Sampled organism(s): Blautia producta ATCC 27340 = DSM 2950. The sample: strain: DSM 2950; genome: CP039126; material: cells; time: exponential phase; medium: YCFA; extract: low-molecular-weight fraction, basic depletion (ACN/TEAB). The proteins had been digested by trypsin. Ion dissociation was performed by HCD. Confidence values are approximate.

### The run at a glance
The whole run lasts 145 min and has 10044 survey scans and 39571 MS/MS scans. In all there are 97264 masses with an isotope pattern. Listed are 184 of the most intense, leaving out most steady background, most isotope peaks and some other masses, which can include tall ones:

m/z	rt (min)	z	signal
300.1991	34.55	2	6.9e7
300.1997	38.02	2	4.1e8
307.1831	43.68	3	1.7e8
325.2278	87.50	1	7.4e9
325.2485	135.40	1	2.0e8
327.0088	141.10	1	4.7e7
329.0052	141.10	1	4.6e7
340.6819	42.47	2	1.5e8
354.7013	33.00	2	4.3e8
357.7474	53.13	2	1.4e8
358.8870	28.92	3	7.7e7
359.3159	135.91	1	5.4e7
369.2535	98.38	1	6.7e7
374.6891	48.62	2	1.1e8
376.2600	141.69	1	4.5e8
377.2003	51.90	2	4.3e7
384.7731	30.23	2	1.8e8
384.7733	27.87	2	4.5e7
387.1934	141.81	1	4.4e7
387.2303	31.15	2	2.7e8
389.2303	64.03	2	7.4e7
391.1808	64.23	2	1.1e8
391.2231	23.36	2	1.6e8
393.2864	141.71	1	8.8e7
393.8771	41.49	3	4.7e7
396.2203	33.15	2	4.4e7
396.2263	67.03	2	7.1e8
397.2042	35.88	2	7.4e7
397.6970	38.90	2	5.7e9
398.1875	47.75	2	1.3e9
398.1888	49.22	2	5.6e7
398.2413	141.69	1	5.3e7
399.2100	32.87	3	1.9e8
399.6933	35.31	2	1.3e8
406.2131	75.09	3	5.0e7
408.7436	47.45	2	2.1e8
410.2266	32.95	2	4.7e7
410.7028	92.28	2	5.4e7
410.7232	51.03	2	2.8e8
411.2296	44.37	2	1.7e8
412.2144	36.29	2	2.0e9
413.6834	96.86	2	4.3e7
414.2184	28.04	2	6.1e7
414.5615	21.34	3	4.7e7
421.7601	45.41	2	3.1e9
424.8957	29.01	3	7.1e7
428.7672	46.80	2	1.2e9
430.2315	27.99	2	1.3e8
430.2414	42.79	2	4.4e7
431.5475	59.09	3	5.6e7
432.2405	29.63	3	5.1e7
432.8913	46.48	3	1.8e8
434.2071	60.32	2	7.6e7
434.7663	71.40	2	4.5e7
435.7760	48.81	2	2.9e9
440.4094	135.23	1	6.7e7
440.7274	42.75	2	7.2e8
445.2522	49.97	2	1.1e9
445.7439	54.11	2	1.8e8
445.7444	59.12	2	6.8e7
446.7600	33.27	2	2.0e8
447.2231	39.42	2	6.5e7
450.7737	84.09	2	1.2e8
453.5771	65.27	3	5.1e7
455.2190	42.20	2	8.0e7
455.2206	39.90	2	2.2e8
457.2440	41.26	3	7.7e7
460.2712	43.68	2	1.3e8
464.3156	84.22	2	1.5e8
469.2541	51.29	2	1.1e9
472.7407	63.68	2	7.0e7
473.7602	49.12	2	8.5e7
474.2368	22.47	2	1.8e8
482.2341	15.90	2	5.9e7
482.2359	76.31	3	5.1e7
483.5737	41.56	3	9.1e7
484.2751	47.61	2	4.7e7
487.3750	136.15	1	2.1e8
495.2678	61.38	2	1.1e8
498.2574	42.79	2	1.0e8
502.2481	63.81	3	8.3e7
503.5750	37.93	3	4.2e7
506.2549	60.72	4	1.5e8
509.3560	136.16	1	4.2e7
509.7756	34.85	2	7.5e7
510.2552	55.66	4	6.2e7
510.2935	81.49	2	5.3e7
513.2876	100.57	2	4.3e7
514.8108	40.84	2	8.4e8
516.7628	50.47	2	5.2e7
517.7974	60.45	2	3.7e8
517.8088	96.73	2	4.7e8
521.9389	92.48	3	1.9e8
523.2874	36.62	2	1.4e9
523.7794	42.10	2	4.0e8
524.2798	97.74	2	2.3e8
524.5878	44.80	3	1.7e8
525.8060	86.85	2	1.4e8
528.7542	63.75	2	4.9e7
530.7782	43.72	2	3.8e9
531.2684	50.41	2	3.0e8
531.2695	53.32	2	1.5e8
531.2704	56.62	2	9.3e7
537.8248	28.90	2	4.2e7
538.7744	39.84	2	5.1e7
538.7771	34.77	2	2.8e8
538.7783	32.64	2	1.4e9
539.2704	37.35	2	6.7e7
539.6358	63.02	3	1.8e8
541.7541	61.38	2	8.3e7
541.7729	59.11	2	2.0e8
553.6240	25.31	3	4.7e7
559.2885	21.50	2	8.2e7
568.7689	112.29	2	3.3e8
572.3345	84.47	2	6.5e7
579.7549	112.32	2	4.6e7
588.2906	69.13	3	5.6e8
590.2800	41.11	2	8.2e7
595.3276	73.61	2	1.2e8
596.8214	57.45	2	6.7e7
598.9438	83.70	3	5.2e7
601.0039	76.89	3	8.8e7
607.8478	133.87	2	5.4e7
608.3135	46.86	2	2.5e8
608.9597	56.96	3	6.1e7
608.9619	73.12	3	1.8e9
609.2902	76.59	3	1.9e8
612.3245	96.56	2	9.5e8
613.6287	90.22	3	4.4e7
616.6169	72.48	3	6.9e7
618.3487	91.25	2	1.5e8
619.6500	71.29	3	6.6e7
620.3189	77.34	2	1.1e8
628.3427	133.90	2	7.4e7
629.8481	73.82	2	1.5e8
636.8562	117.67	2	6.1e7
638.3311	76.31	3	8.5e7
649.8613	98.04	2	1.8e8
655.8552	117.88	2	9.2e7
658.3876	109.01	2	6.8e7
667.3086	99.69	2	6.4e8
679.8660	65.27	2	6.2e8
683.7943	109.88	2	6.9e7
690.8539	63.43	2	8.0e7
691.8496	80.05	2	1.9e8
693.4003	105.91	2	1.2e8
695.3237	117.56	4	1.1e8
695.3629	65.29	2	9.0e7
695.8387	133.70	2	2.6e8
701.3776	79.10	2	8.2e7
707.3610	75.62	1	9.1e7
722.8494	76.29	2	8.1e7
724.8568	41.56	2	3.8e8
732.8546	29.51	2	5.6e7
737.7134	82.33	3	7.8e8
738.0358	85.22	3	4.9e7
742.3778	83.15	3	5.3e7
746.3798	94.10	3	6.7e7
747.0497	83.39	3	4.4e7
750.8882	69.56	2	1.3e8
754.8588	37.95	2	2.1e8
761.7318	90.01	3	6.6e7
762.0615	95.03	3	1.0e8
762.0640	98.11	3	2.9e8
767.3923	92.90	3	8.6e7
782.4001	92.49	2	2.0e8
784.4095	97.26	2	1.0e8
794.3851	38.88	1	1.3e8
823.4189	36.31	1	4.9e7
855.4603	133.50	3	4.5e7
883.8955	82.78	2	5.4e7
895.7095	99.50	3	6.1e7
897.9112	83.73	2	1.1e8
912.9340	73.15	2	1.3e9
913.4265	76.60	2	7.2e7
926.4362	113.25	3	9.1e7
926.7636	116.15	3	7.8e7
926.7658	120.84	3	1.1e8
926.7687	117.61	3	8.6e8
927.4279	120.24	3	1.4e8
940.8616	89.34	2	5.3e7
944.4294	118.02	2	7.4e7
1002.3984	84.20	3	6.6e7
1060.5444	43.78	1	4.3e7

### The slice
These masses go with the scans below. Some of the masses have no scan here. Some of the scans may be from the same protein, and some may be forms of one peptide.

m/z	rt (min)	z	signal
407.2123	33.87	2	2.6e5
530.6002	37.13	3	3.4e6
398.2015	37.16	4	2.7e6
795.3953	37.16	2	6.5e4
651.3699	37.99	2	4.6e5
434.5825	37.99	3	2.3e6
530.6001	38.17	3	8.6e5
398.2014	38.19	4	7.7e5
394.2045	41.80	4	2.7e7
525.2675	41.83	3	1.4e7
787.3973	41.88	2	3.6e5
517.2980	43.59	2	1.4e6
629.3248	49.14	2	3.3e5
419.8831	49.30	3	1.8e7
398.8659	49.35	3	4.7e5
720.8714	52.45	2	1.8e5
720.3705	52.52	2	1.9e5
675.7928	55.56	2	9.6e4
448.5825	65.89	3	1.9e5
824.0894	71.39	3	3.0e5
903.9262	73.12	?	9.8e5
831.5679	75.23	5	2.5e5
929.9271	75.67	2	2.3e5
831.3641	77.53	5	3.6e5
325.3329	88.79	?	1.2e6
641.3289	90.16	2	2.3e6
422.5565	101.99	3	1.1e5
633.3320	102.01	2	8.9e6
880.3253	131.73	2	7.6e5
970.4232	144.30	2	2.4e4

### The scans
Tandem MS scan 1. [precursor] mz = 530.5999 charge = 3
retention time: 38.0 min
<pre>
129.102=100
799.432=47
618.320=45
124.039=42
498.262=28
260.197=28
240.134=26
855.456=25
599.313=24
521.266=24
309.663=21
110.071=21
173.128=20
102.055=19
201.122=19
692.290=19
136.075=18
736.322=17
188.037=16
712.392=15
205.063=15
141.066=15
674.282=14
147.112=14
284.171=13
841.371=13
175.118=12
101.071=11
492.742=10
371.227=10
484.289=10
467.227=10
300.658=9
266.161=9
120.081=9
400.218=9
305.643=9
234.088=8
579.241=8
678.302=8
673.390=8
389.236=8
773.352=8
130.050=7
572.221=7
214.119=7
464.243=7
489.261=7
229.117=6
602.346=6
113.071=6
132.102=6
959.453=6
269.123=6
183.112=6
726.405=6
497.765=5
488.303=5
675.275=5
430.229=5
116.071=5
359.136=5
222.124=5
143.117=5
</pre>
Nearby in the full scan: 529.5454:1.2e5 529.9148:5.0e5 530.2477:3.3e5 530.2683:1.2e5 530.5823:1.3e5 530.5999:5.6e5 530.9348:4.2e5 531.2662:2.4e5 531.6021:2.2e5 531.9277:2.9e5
Interpretation: M(+15.99)GKEETVSLDSLHK
Confidence in the match: 99%
Ion assignments: 129.102 y1-18 | 799.432 y7 | 599.313 y5 | 110.071 immonium H | 102.055 immonium E | 692.290 b6 | 712.392 y6 | 205.063 b2 | 141.066 b2-64 | 674.282 b6-18 | 147.112 y1 | 284.171 y2 | 484.289 y4 | 266.161 y2-18 | 400.218 y7^2 | 773.352 b7-18

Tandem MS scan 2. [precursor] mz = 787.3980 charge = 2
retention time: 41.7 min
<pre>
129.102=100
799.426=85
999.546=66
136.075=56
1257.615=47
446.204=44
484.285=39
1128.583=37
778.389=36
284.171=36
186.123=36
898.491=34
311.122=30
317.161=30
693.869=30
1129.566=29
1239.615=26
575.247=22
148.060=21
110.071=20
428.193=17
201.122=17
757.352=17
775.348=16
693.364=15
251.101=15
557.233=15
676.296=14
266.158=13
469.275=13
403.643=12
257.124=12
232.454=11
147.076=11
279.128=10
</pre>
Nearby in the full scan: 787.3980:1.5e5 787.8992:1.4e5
Compared with scan 1, the neutral mass is about 16.00 Da lighter. Shared peaks include that scan's y2, y4 and y7. Moved by the same mass: scan 1's b6 to 676.296.
Interpretation: MGKEETVSLDSLHK
Confidence in the match: 99%
Ion assignments: 129.102 y1-18 | 799.426 y7 | 999.546 y9 | 1257.615 y11 | 446.204 b4 | 484.285 y4 | 1128.583 y10 | 778.389 precursor-18^2 | 284.171 y2 | 186.123 int GK | 898.491 y8 | 317.161 b3 | 1239.615 y11-18 | 575.247 b5 | 110.071 immonium H | 428.193 b4-18 | 201.122 int TV | 757.352 b7-18 | 693.364 y12^2 | 557.233 b5-18 | 676.296 b6 | 266.158 y2-18

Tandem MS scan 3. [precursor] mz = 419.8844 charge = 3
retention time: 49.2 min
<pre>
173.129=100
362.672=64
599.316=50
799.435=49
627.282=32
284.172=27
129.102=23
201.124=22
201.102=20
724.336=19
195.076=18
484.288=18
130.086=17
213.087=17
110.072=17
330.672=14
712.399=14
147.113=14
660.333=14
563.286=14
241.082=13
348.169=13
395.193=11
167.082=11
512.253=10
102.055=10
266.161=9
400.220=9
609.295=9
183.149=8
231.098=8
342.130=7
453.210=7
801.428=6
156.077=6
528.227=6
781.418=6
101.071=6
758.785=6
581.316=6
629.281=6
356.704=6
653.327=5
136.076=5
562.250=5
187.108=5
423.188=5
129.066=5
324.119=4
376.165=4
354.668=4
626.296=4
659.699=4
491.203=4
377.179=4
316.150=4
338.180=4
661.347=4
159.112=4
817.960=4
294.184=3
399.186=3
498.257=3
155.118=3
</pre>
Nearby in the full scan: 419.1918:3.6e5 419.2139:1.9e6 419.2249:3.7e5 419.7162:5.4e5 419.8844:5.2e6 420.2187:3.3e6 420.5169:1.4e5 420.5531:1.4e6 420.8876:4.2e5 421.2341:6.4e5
Compared with scan 2, the neutral mass is about 316.15 Da lighter. Recurring here: that scan's y2, y4 and y7.
Interpretation: EETVSLDSLHK
Confidence in the match: 99%
Ion assignments: 599.316 y5 | 799.435 y7 | 284.172 y2 | 129.102 y1-18 | 484.288 y4 | 130.086 y1-17 | 110.072 immonium H | 712.399 y6 | 147.113 y1 | 241.082 b2-18 | 102.055 a1 | 266.161 y2-18 | 400.220 y7^2 | 231.098 a2 | 342.130 b3-18 | 453.210 int DSLH | 528.227 b5-18 | 781.418 y7-18 | 356.704 y6^2 | 316.150 int SLD | 338.180 int SLH

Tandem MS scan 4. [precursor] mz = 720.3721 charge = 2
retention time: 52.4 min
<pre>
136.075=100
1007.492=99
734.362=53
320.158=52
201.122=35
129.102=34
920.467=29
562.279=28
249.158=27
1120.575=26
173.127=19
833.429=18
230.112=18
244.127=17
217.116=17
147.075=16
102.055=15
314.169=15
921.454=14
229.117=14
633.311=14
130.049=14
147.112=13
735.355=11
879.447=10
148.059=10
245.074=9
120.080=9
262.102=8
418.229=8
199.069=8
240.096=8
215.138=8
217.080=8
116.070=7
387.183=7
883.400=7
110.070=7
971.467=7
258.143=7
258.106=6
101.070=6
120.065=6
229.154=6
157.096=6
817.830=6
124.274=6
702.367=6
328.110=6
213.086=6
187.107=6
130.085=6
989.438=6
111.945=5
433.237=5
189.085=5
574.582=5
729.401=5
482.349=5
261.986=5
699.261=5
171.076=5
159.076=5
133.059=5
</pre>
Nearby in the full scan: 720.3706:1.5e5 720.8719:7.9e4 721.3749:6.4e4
Interpretation: GVYISSVTAGSAAEK
Confidence in the match: 99%
Ion assignments: 136.075 immonium Y | 1007.492 y11 | 734.362 y8 | 320.158 b3 | 201.122 int IS | 129.102 a2 | 920.467 y10 | 562.279 y6 | 1120.575 y12 | 173.127 int IS-28 | 833.429 y9 | 230.112 int TAG | 102.055 immonium E | 633.311 y7 | 147.112 y1 | 418.229 y4 | 258.143 y2-18 | 157.096 b2 | 187.107 int SV | 130.085 y1-17 | 433.237 b4 | 159.076 int SA

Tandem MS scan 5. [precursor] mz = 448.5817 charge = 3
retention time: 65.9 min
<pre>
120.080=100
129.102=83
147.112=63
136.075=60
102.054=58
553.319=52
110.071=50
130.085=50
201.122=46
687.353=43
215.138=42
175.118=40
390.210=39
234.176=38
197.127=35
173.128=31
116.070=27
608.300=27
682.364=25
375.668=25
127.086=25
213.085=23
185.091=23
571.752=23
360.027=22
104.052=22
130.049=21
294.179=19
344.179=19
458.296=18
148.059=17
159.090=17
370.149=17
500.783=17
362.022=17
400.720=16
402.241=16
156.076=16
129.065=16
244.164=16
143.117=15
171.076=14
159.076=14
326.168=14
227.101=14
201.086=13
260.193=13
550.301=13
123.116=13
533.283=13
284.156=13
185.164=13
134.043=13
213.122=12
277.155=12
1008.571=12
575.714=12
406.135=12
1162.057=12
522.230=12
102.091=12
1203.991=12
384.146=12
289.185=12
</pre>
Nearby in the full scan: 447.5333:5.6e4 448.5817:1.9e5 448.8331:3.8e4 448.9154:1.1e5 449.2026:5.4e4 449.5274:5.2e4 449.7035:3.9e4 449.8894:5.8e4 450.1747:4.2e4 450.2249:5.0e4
Interpretation: EITSIIHQAGFK
Confidence in the match: 95%
Ion assignments: 120.080 immonium F | 129.102 y1-18 | 147.112 y1 | 102.054 a1 | 110.071 immonium H | 130.085 y1-17 | 687.353 y6 | 215.138 a2 | 294.179 y2 | 344.179 b3 | 500.783 y9^2 | 400.720 y7^2 | 326.168 b3-18 | 550.301 y5 | 277.155 y2-17

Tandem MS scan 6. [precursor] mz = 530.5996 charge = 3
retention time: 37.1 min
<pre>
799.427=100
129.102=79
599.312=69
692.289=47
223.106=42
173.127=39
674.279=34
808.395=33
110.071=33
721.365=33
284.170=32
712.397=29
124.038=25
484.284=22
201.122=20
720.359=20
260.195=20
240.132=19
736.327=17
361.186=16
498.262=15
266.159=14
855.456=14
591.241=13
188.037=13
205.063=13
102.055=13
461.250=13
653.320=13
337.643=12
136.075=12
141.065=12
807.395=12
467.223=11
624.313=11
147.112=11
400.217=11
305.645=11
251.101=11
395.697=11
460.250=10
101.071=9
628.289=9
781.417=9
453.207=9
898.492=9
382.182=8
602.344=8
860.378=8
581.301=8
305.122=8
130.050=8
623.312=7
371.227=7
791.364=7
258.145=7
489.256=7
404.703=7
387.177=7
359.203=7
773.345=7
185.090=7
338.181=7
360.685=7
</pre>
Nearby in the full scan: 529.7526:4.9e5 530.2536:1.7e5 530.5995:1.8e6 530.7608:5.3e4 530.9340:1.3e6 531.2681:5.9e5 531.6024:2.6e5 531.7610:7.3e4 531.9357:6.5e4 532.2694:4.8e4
The same precursor as scan 1. The peaks in common include that scan's b6, y1, y2, y4, y5, y6, y7 and y7^2.
Interpretation: M(+15.99)GKEETVSLDSLHK
Confidence in the match: 99%
Ion assignments: 799.427 y7 | 129.102 y1-18 | 599.312 y5 | 692.289 b6 | 173.127 int TV-28 | 674.279 b6-18 | 110.071 immonium H | 284.170 y2 | 712.397 y6 | 484.284 y4 | 201.122 int TV | 240.132 int KE-18 | 266.159 y2-18 | 591.241 b5 | 205.063 b2 | 102.055 immonium E | 337.643 b6-18^2 | 141.065 b2-64 | 147.112 y1 | 400.217 y7^2 | 628.289 b6-64 | 781.417 y7-18 | 453.207 int DSLH | 898.492 y8 | 860.378 b8-18 | 581.301 y5-18 | 791.364 b7 | 258.145 int KE | 387.177 b7-18^2 | 773.345 b7-18 | 338.181 int SLH

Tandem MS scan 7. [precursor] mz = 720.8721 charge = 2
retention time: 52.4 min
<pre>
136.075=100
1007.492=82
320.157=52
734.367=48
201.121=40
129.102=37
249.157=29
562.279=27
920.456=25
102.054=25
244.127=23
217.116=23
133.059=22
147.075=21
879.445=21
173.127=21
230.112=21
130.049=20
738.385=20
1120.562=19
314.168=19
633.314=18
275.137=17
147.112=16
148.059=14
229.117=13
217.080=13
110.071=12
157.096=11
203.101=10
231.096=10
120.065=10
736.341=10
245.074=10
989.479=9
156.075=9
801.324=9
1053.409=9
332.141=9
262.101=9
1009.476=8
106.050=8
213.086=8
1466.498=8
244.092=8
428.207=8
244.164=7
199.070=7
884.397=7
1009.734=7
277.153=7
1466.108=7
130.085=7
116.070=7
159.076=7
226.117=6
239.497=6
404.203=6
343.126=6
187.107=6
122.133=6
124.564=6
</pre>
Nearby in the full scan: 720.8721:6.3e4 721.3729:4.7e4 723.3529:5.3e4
Interpretation: GVYISSVTAGSAAEK at M+1
Confidence in the match: 99%
Ion assignments: 136.075 immonium Y | 1007.492 y11 | 320.157 b3 | 734.367 y8 | 201.121 int IS | 129.102 a2 | 249.157 int YI-28 | 562.279 y6 | 920.456 y10 | 102.054 immonium E | 173.127 int IS-28 | 230.112 int TAG | 633.314 y7 | 147.112 y1 | 157.096 b2 | 989.479 y11-18 | 277.153 int YI | 130.085 y1-17 | 159.076 int SA | 187.107 int SV

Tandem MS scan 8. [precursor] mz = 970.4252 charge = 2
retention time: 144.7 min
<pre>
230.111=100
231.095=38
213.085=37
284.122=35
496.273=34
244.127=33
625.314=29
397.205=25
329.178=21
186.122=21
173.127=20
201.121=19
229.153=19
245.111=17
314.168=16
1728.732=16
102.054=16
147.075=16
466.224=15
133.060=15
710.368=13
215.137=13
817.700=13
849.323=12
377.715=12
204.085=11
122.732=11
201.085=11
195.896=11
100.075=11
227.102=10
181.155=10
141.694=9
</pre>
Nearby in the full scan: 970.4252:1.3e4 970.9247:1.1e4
Interpretation: not identified

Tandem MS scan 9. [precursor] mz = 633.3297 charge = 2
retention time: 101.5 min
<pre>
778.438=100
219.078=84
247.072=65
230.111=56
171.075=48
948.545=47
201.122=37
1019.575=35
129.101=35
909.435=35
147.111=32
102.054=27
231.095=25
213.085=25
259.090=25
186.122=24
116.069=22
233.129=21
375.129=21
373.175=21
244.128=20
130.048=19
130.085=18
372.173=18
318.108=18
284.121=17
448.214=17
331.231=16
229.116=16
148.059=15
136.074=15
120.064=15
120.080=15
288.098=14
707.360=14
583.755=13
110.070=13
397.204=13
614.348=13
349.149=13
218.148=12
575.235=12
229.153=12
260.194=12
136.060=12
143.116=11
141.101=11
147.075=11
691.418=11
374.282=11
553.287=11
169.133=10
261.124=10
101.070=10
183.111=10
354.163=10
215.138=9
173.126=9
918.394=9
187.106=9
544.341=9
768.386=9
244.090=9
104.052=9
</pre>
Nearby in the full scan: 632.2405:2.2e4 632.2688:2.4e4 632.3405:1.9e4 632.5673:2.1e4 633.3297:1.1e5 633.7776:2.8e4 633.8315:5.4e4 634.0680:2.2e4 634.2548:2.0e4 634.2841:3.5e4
Interpretation: DMAGISFNVLAK
Confidence in the match: 99%
Ion assignments: 778.438 y7 | 219.078 a2 | 247.072 b2 | 948.545 y9 | 201.122 y2-17 | 1019.575 y10 | 129.101 y1-18 | 147.111 y1 | 375.129 b4 | 130.085 y1-17 | 318.108 b3 | 448.214 int SFNV | 331.231 y3 | 120.080 immonium F | 349.149 int SFN | 218.148 y2 | 918.394 b9-17 | 544.341 y5 | 104.052 immonium M

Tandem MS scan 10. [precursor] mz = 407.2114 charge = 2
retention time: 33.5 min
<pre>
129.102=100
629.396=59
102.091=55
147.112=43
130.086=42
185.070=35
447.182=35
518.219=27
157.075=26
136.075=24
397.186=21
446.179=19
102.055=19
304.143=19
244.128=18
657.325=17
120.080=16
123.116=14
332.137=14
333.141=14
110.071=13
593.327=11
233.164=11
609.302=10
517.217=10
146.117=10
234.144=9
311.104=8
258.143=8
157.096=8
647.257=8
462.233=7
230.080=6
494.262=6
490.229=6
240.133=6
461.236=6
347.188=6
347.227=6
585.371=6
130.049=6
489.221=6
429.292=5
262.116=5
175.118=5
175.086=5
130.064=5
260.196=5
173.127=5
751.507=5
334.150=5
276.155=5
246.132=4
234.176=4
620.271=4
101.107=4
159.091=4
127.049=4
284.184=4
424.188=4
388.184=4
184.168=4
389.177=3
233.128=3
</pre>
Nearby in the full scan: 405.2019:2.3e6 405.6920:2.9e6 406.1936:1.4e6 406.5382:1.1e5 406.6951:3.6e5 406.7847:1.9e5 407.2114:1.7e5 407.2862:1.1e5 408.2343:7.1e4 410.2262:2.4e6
Interpretation: GVYM(+15.99)ISK
Confidence in the match: 85%
Also possible: anything else 15%
Ion assignments: 129.102 a2 | 147.112 y1 | 130.086 y1-17 | 136.075 immonium Y | 657.325 y5 | 593.327 y5-64 | 234.144 y2 | 157.096 b2 | 494.262 y4 | 347.227 y3 | 101.107 immonium K | 424.188 int YM(+15.99)I

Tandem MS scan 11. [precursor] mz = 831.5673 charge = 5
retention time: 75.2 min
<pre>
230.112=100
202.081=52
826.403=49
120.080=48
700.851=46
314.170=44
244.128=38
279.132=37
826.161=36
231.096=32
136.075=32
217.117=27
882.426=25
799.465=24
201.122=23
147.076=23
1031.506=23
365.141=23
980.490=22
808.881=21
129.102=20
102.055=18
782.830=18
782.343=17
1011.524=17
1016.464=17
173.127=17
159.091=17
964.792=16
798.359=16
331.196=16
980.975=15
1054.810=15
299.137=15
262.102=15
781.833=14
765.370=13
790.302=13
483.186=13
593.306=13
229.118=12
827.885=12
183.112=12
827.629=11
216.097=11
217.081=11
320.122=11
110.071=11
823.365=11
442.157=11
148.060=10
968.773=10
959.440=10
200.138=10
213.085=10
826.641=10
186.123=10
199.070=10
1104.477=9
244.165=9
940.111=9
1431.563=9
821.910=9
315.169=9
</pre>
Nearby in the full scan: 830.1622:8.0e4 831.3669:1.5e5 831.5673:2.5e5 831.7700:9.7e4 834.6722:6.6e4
Interpretation: SNYYDFNSDNNNN(+0.98)ELSHYPVFSEGSASSPDPDKKPSK at M+2
Confidence in the match: 20%
Also possible: SNYYDFNSDNNN(+0.98)NELSHYPVFSEGSASSPDPDKKPSK at M+2 15%; SNYYDFNSDNN(+0.98)NNELSHYPVFSEGSASSPDPDKKPSK at M+2 15%; SNYYDFNSDN(+0.98)NNNELSHYPVFSEGSASSPDPDKKPSK at M+2 15%; anything else 35%
Ion assignments, taking the likeliest candidate: 202.081 b2 | 120.080 immonium F | 700.851 y14^2 | 314.170 y3-17 | 136.075 immonium Y | 217.117 y2-17 | 882.426 y17^2 | 799.465 y7 | 365.141 b3 | 980.490 y19^2 | 808.881 y16^2 | 129.102 y1-18 | 102.055 immonium E | 331.196 y3 | 765.370 y15^2 | 790.302 b6 | 593.306 y11^2 | 216.097 int GSA | 110.071 immonium H | 442.157 int YYD | 940.111 y26^3

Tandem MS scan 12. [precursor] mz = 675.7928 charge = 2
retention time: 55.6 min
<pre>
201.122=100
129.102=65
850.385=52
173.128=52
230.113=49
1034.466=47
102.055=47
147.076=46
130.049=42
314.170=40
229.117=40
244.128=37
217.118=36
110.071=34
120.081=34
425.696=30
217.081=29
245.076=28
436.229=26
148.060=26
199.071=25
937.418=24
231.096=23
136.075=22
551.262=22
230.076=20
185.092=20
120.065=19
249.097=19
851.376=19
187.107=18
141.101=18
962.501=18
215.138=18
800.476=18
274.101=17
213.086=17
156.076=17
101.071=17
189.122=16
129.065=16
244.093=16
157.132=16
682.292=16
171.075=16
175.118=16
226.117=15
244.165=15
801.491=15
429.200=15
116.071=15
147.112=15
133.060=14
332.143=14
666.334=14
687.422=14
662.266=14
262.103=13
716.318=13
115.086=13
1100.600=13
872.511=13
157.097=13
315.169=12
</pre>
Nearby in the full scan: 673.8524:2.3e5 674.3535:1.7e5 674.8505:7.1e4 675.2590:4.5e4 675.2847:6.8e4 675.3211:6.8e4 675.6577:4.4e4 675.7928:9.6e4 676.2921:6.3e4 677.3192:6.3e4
Interpretation: DNSPSPAMN(+0.98)NFR
Confidence in the match: 98%
Ion assignments: 850.385 y7 | 1034.466 y9 | 120.081 immonium F | 425.696 y7^2 | 436.229 y3 | 937.418 y8 | 551.262 y4 | 230.076 b2 | 682.292 y5 | 175.118 y1

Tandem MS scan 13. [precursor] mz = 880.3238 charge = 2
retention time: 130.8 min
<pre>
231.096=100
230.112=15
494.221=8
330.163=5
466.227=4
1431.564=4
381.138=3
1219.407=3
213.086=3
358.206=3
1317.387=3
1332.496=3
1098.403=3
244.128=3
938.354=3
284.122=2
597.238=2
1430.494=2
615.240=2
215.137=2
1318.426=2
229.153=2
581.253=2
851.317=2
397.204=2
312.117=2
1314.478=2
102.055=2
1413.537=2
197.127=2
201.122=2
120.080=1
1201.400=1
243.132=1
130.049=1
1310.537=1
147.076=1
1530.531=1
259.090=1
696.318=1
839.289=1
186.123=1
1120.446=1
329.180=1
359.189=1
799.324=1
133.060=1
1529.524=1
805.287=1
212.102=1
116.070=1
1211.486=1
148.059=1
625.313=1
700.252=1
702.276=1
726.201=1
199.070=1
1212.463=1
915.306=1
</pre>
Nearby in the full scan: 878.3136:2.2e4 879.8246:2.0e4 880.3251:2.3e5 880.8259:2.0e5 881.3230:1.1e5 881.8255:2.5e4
Interpretation: none found

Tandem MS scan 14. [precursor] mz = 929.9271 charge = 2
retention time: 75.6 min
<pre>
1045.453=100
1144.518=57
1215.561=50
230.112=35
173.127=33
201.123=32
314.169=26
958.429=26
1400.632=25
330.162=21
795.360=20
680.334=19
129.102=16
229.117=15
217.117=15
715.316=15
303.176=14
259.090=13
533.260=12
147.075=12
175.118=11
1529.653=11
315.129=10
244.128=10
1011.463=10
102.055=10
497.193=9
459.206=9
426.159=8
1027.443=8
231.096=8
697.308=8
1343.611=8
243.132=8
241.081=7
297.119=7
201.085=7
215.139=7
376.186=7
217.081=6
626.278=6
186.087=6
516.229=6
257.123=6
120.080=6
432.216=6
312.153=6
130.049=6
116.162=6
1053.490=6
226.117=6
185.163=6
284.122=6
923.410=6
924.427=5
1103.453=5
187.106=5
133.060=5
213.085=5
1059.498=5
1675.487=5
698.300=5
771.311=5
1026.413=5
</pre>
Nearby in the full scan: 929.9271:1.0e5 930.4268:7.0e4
Interpretation: SLEEGQAVSYDFTEGAR
Confidence in the match: 75%
Also possible: anything else 25%
Ion assignments: 1045.453 y9 | 1144.518 y10 | 1215.561 y11 | 173.127 a2 | 201.123 b2 | 958.429 y8 | 1400.632 y13 | 330.162 b3 | 795.360 y7 | 680.334 y6 | 715.316 b7 | 303.176 y3 | 259.090 int EE | 533.260 y5 | 175.118 y1 | 315.129 int EGQ | 102.055 immonium E | 459.206 b4 | 1027.443 y9-18 | 231.096 int TE | 697.308 b7-18 | 1343.611 y12 | 243.132 int LE | 241.081 int EE-18 | 297.119 int EGQ-18 | 215.139 int LE-28 | 626.278 b6-18 | 186.087 int GQ | 516.229 b5 | 257.123 int GQA | 120.080 immonium F | 432.216 y4 | 312.153 b3-18 | 187.106 int VS | 213.085 int TE-18 | 698.300 b7-17

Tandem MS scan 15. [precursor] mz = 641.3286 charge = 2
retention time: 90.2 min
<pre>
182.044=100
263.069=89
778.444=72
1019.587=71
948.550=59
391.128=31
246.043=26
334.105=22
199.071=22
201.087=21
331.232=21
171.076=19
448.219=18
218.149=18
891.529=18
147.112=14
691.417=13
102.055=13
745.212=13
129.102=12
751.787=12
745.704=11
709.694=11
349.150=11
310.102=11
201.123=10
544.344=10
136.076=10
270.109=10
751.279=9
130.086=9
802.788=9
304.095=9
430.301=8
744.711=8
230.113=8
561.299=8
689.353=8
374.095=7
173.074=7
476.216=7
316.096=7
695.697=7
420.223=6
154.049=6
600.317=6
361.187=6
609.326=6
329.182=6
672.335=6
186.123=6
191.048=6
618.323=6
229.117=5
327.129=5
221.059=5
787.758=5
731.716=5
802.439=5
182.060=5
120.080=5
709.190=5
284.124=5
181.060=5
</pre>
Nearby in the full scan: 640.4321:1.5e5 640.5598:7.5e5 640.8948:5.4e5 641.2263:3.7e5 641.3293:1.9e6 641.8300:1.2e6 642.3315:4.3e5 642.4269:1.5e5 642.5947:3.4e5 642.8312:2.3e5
Relative to scan 9, the neutral mass is about 16.00 Da heavier. The peaks in common include scan 9's y1, y2, y3, y5, y7, y9 and y10. Shifted by that mass: scan 9's b2 to 263.069, b3 to 334.105, b4 to 391.128.
Interpretation: DM(+15.99)AGISFNVLAK
Confidence in the match: 99%
Ion assignments: 263.069 b2 | 778.444 y7 | 1019.587 y10 | 948.550 y9 | 391.128 b4 | 334.105 b3 | 199.071 b2-64 | 331.232 y3 | 448.219 int SFNV | 218.149 y2 | 891.529 y8 | 147.112 y1 | 691.417 y6 | 129.102 y1-18 | 349.150 int SFN | 201.123 y2-17 | 544.344 y5 | 270.109 b3-64 | 130.086 y1-17 | 430.301 y4 | 316.096 b3-18 | 361.187 int FNV | 609.326 precursor-64^2 | 329.182 int AGIS | 327.129 b4-64 | 120.080 immonium F

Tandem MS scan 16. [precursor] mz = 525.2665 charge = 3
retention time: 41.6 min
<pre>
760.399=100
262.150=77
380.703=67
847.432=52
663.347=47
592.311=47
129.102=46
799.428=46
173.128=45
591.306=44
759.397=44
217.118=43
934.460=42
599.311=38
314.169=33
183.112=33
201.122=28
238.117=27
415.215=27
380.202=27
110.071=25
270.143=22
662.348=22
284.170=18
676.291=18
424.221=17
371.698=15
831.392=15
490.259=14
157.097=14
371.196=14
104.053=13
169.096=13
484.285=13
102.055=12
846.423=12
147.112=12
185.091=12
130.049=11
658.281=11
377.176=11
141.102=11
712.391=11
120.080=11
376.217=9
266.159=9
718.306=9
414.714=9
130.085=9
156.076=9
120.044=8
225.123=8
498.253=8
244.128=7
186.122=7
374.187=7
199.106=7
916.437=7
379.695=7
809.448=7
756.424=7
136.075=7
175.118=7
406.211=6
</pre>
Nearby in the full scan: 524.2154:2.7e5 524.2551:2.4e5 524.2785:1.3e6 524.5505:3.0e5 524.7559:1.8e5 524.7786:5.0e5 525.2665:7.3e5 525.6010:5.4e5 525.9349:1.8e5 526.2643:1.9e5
Same neutral mass as scan 2, in a different charge state and at about the same time. Shared peaks include that scan's b6, y2, y4 and y7.
Interpretation: MGKEETVSLDSLHK
Confidence in the match: 99%
Ion assignments: 129.102 y1-18 | 799.428 y7 | 599.311 y5 | 110.071 immonium H | 284.170 y2 | 676.291 b6 | 104.053 immonium M | 484.285 y4 | 102.055 immonium E | 147.112 y1 | 658.281 b6-18 | 712.391 y6 | 266.159 y2-18 | 130.085 y1-17

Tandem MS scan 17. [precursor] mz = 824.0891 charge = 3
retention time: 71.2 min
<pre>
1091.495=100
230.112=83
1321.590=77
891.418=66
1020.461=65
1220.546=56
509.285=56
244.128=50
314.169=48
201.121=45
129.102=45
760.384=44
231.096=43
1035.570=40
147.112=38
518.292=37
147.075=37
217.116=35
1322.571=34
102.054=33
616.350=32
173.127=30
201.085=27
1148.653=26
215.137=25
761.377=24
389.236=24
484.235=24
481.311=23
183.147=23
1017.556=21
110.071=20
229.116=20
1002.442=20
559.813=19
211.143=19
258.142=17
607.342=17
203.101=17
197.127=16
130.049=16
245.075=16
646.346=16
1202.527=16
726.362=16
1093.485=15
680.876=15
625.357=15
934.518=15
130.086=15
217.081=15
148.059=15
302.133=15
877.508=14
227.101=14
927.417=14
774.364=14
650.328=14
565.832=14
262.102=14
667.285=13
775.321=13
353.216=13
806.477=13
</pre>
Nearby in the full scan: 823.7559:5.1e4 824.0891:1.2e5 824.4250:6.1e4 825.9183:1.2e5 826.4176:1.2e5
Interpretation: LPAAKPVEAGTLTEAEMNQELEK at M+1
Confidence in the match: 99%
Ion assignments: 1091.495 y9 | 230.112 int AGT | 1321.590 y11 | 891.418 y7 | 1020.461 y8 | 1220.546 y10 | 509.285 b11-18^2 | 201.121 int VE-28 | 129.102 y1-18 | 760.384 y6 | 231.096 int TE | 1035.570 b11 | 147.112 y1 | 518.292 b11^2 | 102.054 immonium E | 616.350 b13-18^2 | 201.085 int EA | 1148.653 b12 | 215.137 int TL | 389.236 y3 | 481.311 b5 | 183.147 a2 | 1017.556 b11-18 | 229.116 int VE | 1002.442 y8-18 | 211.143 b2 | 258.142 y2-18 | 203.101 int TE-28 | 197.127 int PV | 646.346 y5 | 1202.527 y10-18 | 680.876 b14-18^2 | 625.357 b13^2 | 934.518 b10 | 130.086 y1-17 | 302.133 int TEA | 877.508 b9 | 565.832 b12-18^2 | 353.216 b4 | 806.477 b8

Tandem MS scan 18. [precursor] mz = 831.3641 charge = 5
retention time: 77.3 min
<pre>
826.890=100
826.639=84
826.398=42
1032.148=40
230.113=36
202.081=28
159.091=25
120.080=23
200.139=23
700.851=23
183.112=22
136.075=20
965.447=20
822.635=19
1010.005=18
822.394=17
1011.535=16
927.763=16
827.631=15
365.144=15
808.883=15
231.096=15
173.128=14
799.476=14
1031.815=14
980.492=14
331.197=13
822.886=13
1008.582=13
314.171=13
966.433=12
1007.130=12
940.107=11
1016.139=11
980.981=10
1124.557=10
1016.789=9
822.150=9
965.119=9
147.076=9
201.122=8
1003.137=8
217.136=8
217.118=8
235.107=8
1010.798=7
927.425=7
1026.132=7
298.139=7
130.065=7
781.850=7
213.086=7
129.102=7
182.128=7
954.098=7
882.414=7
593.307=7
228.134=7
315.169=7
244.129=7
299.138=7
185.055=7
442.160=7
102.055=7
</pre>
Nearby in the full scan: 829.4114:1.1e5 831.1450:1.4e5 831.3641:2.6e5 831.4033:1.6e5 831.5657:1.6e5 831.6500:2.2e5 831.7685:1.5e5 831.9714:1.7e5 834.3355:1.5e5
Interpretation: SNYYDFNSDNN(+0.98)NNELSHYPVFSEGSASSPDPDKKPSK at M+1
Confidence in the match: 10%
Also possible: SNYYDFNSDN(+0.98)NNNELSHYPVFSEGSASSPDPDKKPSK at M+1 10%; SNYYDFN(+0.98)SDNNNN(+0.98)ELSHYPVFSEGSASSPDPDKKPSK 5%; SNYYDFN(+0.98)SDNNN(+0.98)NELSHYPVFSEGSASSPDPDKKPSK 5%; anything else 70%
Ion assignments, taking the likeliest candidate: 202.081 b2 | 120.080 immonium F | 700.851 y14^2 | 136.075 immonium Y | 1011.535 y9 | 365.144 b3 | 808.883 y16^2 | 799.476 y7 | 980.492 y19^2 | 331.197 y3 | 314.171 y3-17 | 1016.139 y28^3 | 217.118 y2-17 | 129.102 y1-18 | 882.414 y17^2 | 593.307 y11^2 | 185.055 b2-17 | 442.160 int YYD | 102.055 immonium E

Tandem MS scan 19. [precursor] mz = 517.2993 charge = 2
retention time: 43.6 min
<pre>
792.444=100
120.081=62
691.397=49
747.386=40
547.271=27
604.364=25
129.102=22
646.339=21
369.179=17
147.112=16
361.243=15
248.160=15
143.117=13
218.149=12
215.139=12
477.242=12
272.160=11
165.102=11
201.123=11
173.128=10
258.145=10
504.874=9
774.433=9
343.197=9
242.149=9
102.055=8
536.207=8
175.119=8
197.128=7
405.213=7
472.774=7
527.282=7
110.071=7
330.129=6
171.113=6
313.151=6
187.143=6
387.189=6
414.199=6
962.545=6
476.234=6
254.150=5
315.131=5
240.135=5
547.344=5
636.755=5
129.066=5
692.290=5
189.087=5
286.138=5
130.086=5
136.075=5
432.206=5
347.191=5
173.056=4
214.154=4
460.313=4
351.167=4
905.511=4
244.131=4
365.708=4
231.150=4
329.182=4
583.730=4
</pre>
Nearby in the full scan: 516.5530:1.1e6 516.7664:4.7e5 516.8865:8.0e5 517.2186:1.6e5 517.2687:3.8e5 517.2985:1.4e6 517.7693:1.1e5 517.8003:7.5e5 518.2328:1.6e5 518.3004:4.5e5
Interpretation: AGITSGSVLTK
Confidence in the match: 99%
Ion assignments: 792.444 y8 | 691.397 y7 | 604.364 y6 | 129.102 y1-18 | 147.112 y1 | 361.243 y3 | 248.160 y2 | 272.160 int GIT | 774.433 y8-18 | 343.197 b4 | 242.149 b3 | 472.774 y10-18^2 | 962.545 y10 | 254.150 int GIT-18 | 547.344 y5 | 129.066 b2 | 130.086 y1-17 | 214.154 a3 | 460.313 y4 | 244.131 int GSV

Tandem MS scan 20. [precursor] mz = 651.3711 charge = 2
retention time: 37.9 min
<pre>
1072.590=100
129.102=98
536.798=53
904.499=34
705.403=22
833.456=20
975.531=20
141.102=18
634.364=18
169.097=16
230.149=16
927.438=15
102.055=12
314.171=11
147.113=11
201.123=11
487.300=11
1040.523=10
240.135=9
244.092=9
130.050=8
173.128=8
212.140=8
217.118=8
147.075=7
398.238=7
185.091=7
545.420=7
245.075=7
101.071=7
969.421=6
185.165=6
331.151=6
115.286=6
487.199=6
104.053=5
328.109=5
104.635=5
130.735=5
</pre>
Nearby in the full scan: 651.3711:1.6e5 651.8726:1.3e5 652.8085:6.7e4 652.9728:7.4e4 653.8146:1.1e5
Interpretation: TKPAAQAFAQIR
Confidence in the match: 99%
Ion assignments: 1072.590 y10 | 536.798 y10^2 | 904.499 y8 | 705.403 y6 | 833.456 y7 | 975.531 y9 | 141.102 int PA-28 | 634.364 y5 | 169.097 int PA | 230.149 b2 | 487.300 y4 | 240.135 int PAA | 212.140 b2-18 | 398.238 b4 | 101.071 immonium Q

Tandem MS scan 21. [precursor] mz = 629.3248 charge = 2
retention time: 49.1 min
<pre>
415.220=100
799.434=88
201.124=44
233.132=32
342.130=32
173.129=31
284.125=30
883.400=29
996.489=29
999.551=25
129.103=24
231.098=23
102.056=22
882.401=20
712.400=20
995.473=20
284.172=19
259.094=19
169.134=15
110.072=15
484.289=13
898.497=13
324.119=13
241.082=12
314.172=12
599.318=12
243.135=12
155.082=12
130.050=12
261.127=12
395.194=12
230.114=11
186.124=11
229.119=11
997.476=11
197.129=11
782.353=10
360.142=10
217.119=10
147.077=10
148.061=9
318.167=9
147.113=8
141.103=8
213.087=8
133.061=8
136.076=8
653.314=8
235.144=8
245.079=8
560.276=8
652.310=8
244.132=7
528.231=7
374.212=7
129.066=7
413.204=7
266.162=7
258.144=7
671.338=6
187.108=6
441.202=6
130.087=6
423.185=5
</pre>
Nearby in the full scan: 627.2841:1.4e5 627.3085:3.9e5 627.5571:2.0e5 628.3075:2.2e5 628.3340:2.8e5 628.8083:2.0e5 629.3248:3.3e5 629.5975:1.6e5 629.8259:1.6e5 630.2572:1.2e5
Same neutral mass as scan 3, at another charge and at about the same time. The peaks in common include that scan's y1, y2, y4, y5, y6 and y7.
Interpretation: EETVSLDSLHK
Confidence in the match: 90%
Ion assignments: 415.220 int VSLD | 799.434 y7 | 342.130 b3-18 | 999.551 y9 | 129.103 y1-18 | 231.098 a2 | 102.056 a1 | 712.400 y6 | 284.172 y2 | 259.094 b2 | 110.072 immonium H | 484.289 y4 | 898.497 y8 | 241.082 b2-18 | 599.318 y5 | 360.142 b3 | 147.113 y1 | 528.231 b5-18 | 266.162 y2-18 | 441.202 b4-18 | 130.087 y1-17

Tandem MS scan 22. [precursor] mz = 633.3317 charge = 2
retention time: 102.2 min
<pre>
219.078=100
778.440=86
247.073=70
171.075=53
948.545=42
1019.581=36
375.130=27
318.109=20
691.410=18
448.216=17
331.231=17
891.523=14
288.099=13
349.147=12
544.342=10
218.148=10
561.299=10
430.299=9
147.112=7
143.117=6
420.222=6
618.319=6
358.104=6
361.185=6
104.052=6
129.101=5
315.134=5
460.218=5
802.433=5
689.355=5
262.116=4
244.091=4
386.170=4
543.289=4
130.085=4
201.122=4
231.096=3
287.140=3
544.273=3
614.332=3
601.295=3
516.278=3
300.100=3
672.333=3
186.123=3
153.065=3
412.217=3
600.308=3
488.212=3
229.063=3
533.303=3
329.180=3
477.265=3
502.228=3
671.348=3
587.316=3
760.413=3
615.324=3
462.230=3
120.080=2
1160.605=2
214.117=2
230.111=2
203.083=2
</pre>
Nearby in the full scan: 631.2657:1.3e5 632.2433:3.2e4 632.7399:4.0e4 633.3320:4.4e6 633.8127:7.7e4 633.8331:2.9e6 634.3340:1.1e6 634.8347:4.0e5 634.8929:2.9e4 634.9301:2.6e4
The same precursor as scan 9. Recurring here: that scan's b4, y1, y2, y3, y5, y7, y9 and y10.
Interpretation: DMAGISFNVLAK
Confidence in the match: 99%
Ion assignments: 219.078 a2 | 778.440 y7 | 247.073 b2 | 948.545 y9 | 1019.581 y10 | 375.130 b4 | 318.109 b3 | 691.410 y6 | 448.216 int SFNV | 331.231 y3 | 891.523 y8 | 349.147 int SFN | 544.342 y5 | 218.148 y2 | 430.299 y4 | 147.112 y1 | 361.185 int FNV | 104.052 immonium M | 129.101 y1-18 | 460.218 a5 | 262.116 int FN | 130.085 y1-17 | 201.122 y2-17 | 300.100 b3-18 | 186.123 int NV-28 | 488.212 b5 | 229.063 b2-18 | 329.180 int AGIS | 462.230 int ISFN | 120.080 immonium F | 214.117 int NV | 203.083 int MA

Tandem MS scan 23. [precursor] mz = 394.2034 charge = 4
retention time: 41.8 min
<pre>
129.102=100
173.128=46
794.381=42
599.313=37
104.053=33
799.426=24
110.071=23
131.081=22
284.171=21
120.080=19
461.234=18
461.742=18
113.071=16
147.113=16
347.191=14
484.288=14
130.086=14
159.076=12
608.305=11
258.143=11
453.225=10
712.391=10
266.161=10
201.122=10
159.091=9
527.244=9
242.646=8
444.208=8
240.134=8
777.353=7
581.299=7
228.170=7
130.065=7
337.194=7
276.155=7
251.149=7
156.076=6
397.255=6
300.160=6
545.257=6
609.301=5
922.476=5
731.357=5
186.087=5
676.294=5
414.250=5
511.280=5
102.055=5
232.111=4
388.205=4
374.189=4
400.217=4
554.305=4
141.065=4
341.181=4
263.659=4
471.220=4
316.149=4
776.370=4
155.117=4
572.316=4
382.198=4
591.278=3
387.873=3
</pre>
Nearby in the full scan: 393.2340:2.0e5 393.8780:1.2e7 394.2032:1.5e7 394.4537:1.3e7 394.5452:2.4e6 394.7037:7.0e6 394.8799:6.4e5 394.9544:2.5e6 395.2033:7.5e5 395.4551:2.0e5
Same neutral mass as scan 2, at another charge and at about the same time. The peaks in common include that scan's b6, y2, y4 and y7.
Interpretation: MGKEETVSLDSLHK
Confidence in the match: 99%
Ion assignments: 129.102 y1-18 | 599.313 y5 | 104.053 immonium M | 799.426 y7 | 110.071 immonium H | 284.171 y2 | 147.113 y1 | 484.288 y4 | 130.086 y1-17 | 712.391 y6 | 266.161 y2-18 | 242.646 y4^2 | 444.208 int GKEE | 581.299 y5-18 | 397.255 y3 | 300.160 y5^2 | 676.294 b6 | 102.055 immonium E | 400.217 y7^2 | 316.149 int SLD
Probably co-isolated: GTVKWFNAEK (3+), giving 159.076 b2 | 258.143 b3 | 276.155 y2 | 347.191 y3 | 461.234 y4 | 572.316 b5 | 608.305 y5 | 794.381 y6 | 922.476 y7

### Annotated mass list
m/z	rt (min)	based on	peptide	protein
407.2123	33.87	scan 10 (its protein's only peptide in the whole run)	GVYM(+15.99)ISK	4Fe-4S dicluster domain-containing protein (A0ABX6JC49) (rests on one peptide)
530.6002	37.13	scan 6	M(+15.99)GKEETVSLDSLHK	Helix-turn-helix transcriptional regulator (A0ABX6JBJ5)
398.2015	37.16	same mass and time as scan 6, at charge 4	M(+15.99)GKEETVSLDSLHK	Helix-turn-helix transcriptional regulator (A0ABX6JBJ5)
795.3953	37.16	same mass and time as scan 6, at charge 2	M(+15.99)GKEETVSLDSLHK	Helix-turn-helix transcriptional regulator (A0ABX6JBJ5)
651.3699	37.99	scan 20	TKPAAQAFAQIR	Type II toxin-antitoxin system RelB/DinJ family antitoxin (A0ABX6JCH7)
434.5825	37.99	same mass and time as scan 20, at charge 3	TKPAAQAFAQIR	Type II toxin-antitoxin system RelB/DinJ family antitoxin (A0ABX6JCH7)
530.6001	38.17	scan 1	M(+15.99)GKEETVSLDSLHK	Helix-turn-helix transcriptional regulator (A0ABX6JBJ5)
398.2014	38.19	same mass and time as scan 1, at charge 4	M(+15.99)GKEETVSLDSLHK	Helix-turn-helix transcriptional regulator (A0ABX6JBJ5)
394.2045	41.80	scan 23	MGKEETVSLDSLHK	Helix-turn-helix transcriptional regulator (A0ABX6JBJ5)
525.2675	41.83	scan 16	MGKEETVSLDSLHK	Helix-turn-helix transcriptional regulator (A0ABX6JBJ5)
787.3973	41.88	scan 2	MGKEETVSLDSLHK	Helix-turn-helix transcriptional regulator (A0ABX6JBJ5)
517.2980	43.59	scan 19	AGITSGSVLTK	Trypsin-like serine protease (A0ABX6JHZ1)
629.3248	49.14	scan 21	EETVSLDSLHK	Helix-turn-helix transcriptional regulator (A0ABX6JBJ5)
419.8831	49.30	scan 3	EETVSLDSLHK	Helix-turn-helix transcriptional regulator (A0ABX6JBJ5)
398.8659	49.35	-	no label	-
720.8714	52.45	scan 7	GVYISSVTAGSAAEK at M+1	Trypsin-like serine protease (A0ABX6JHZ1)
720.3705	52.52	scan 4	GVYISSVTAGSAAEK	Trypsin-like serine protease (A0ABX6JHZ1)
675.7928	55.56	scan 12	DNSPSPAMN(+0.98)NFR	Trypsin-like serine protease (A0ABX6JHZ1)
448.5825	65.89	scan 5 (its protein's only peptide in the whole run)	EITSIIHQAGFK	Methyltransferase (A0ABX6JIM5) (rests on one peptide)
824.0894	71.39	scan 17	LPAAKPVEAGTLTEAEMNQELEK at M+1	Type II toxin-antitoxin system RelB/DinJ family antitoxin (A0ABX6JCH7)
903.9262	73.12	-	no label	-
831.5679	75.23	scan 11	SNYYDFNSDNNNN(+0.98)ELSHYPVFSEGSASSPDPDKKPSK at M+2 (only a guess)	Trypsin-like serine protease (A0ABX6JHZ1), if the peptide is right
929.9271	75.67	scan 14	SLEEGQAVSYDFTEGAR (uncertain)	-
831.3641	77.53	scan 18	SNYYDFNSDNN(+0.98)NNELSHYPVFSEGSASSPDPDKKPSK at M+1 (only a guess)	Trypsin-like serine protease (A0ABX6JHZ1), if the peptide is right
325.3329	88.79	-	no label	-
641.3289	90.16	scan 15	DM(+15.99)AGISFNVLAK	Helix-turn-helix transcriptional regulator (A0ABX6JBJ5)
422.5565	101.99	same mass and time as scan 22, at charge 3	DMAGISFNVLAK	Helix-turn-helix transcriptional regulator (A0ABX6JBJ5)
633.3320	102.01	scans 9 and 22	DMAGISFNVLAK	Helix-turn-helix transcriptional regulator (A0ABX6JBJ5)
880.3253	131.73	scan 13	no label	-
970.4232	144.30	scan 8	no label	-

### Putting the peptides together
- Scans 1, 2, 3, 6, 9, 15, 16, 21, 22 and 23: 3 peptides of Helix-turn-helix transcriptional regulator (GXM18_11905, A0ABX6JBJ5). These scans cover residues 24-49 of its 71 residues.
- Scans 4, 7, 12 and 19: 3 peptides of Trypsin-like serine protease (GXM18_24065, A0ABX6JHZ1). These scans cover residues 382-407 and 466-477 of its 477 residues. Scans 11 and 18 may belong here too.
- Scans 17 and 20: 2 peptides of Type II toxin-antitoxin system RelB/DinJ family antitoxin (GXM18_21555, A0ABX6JCH7). These scans cover residues 54-76 and 86-97 of its 102 residues.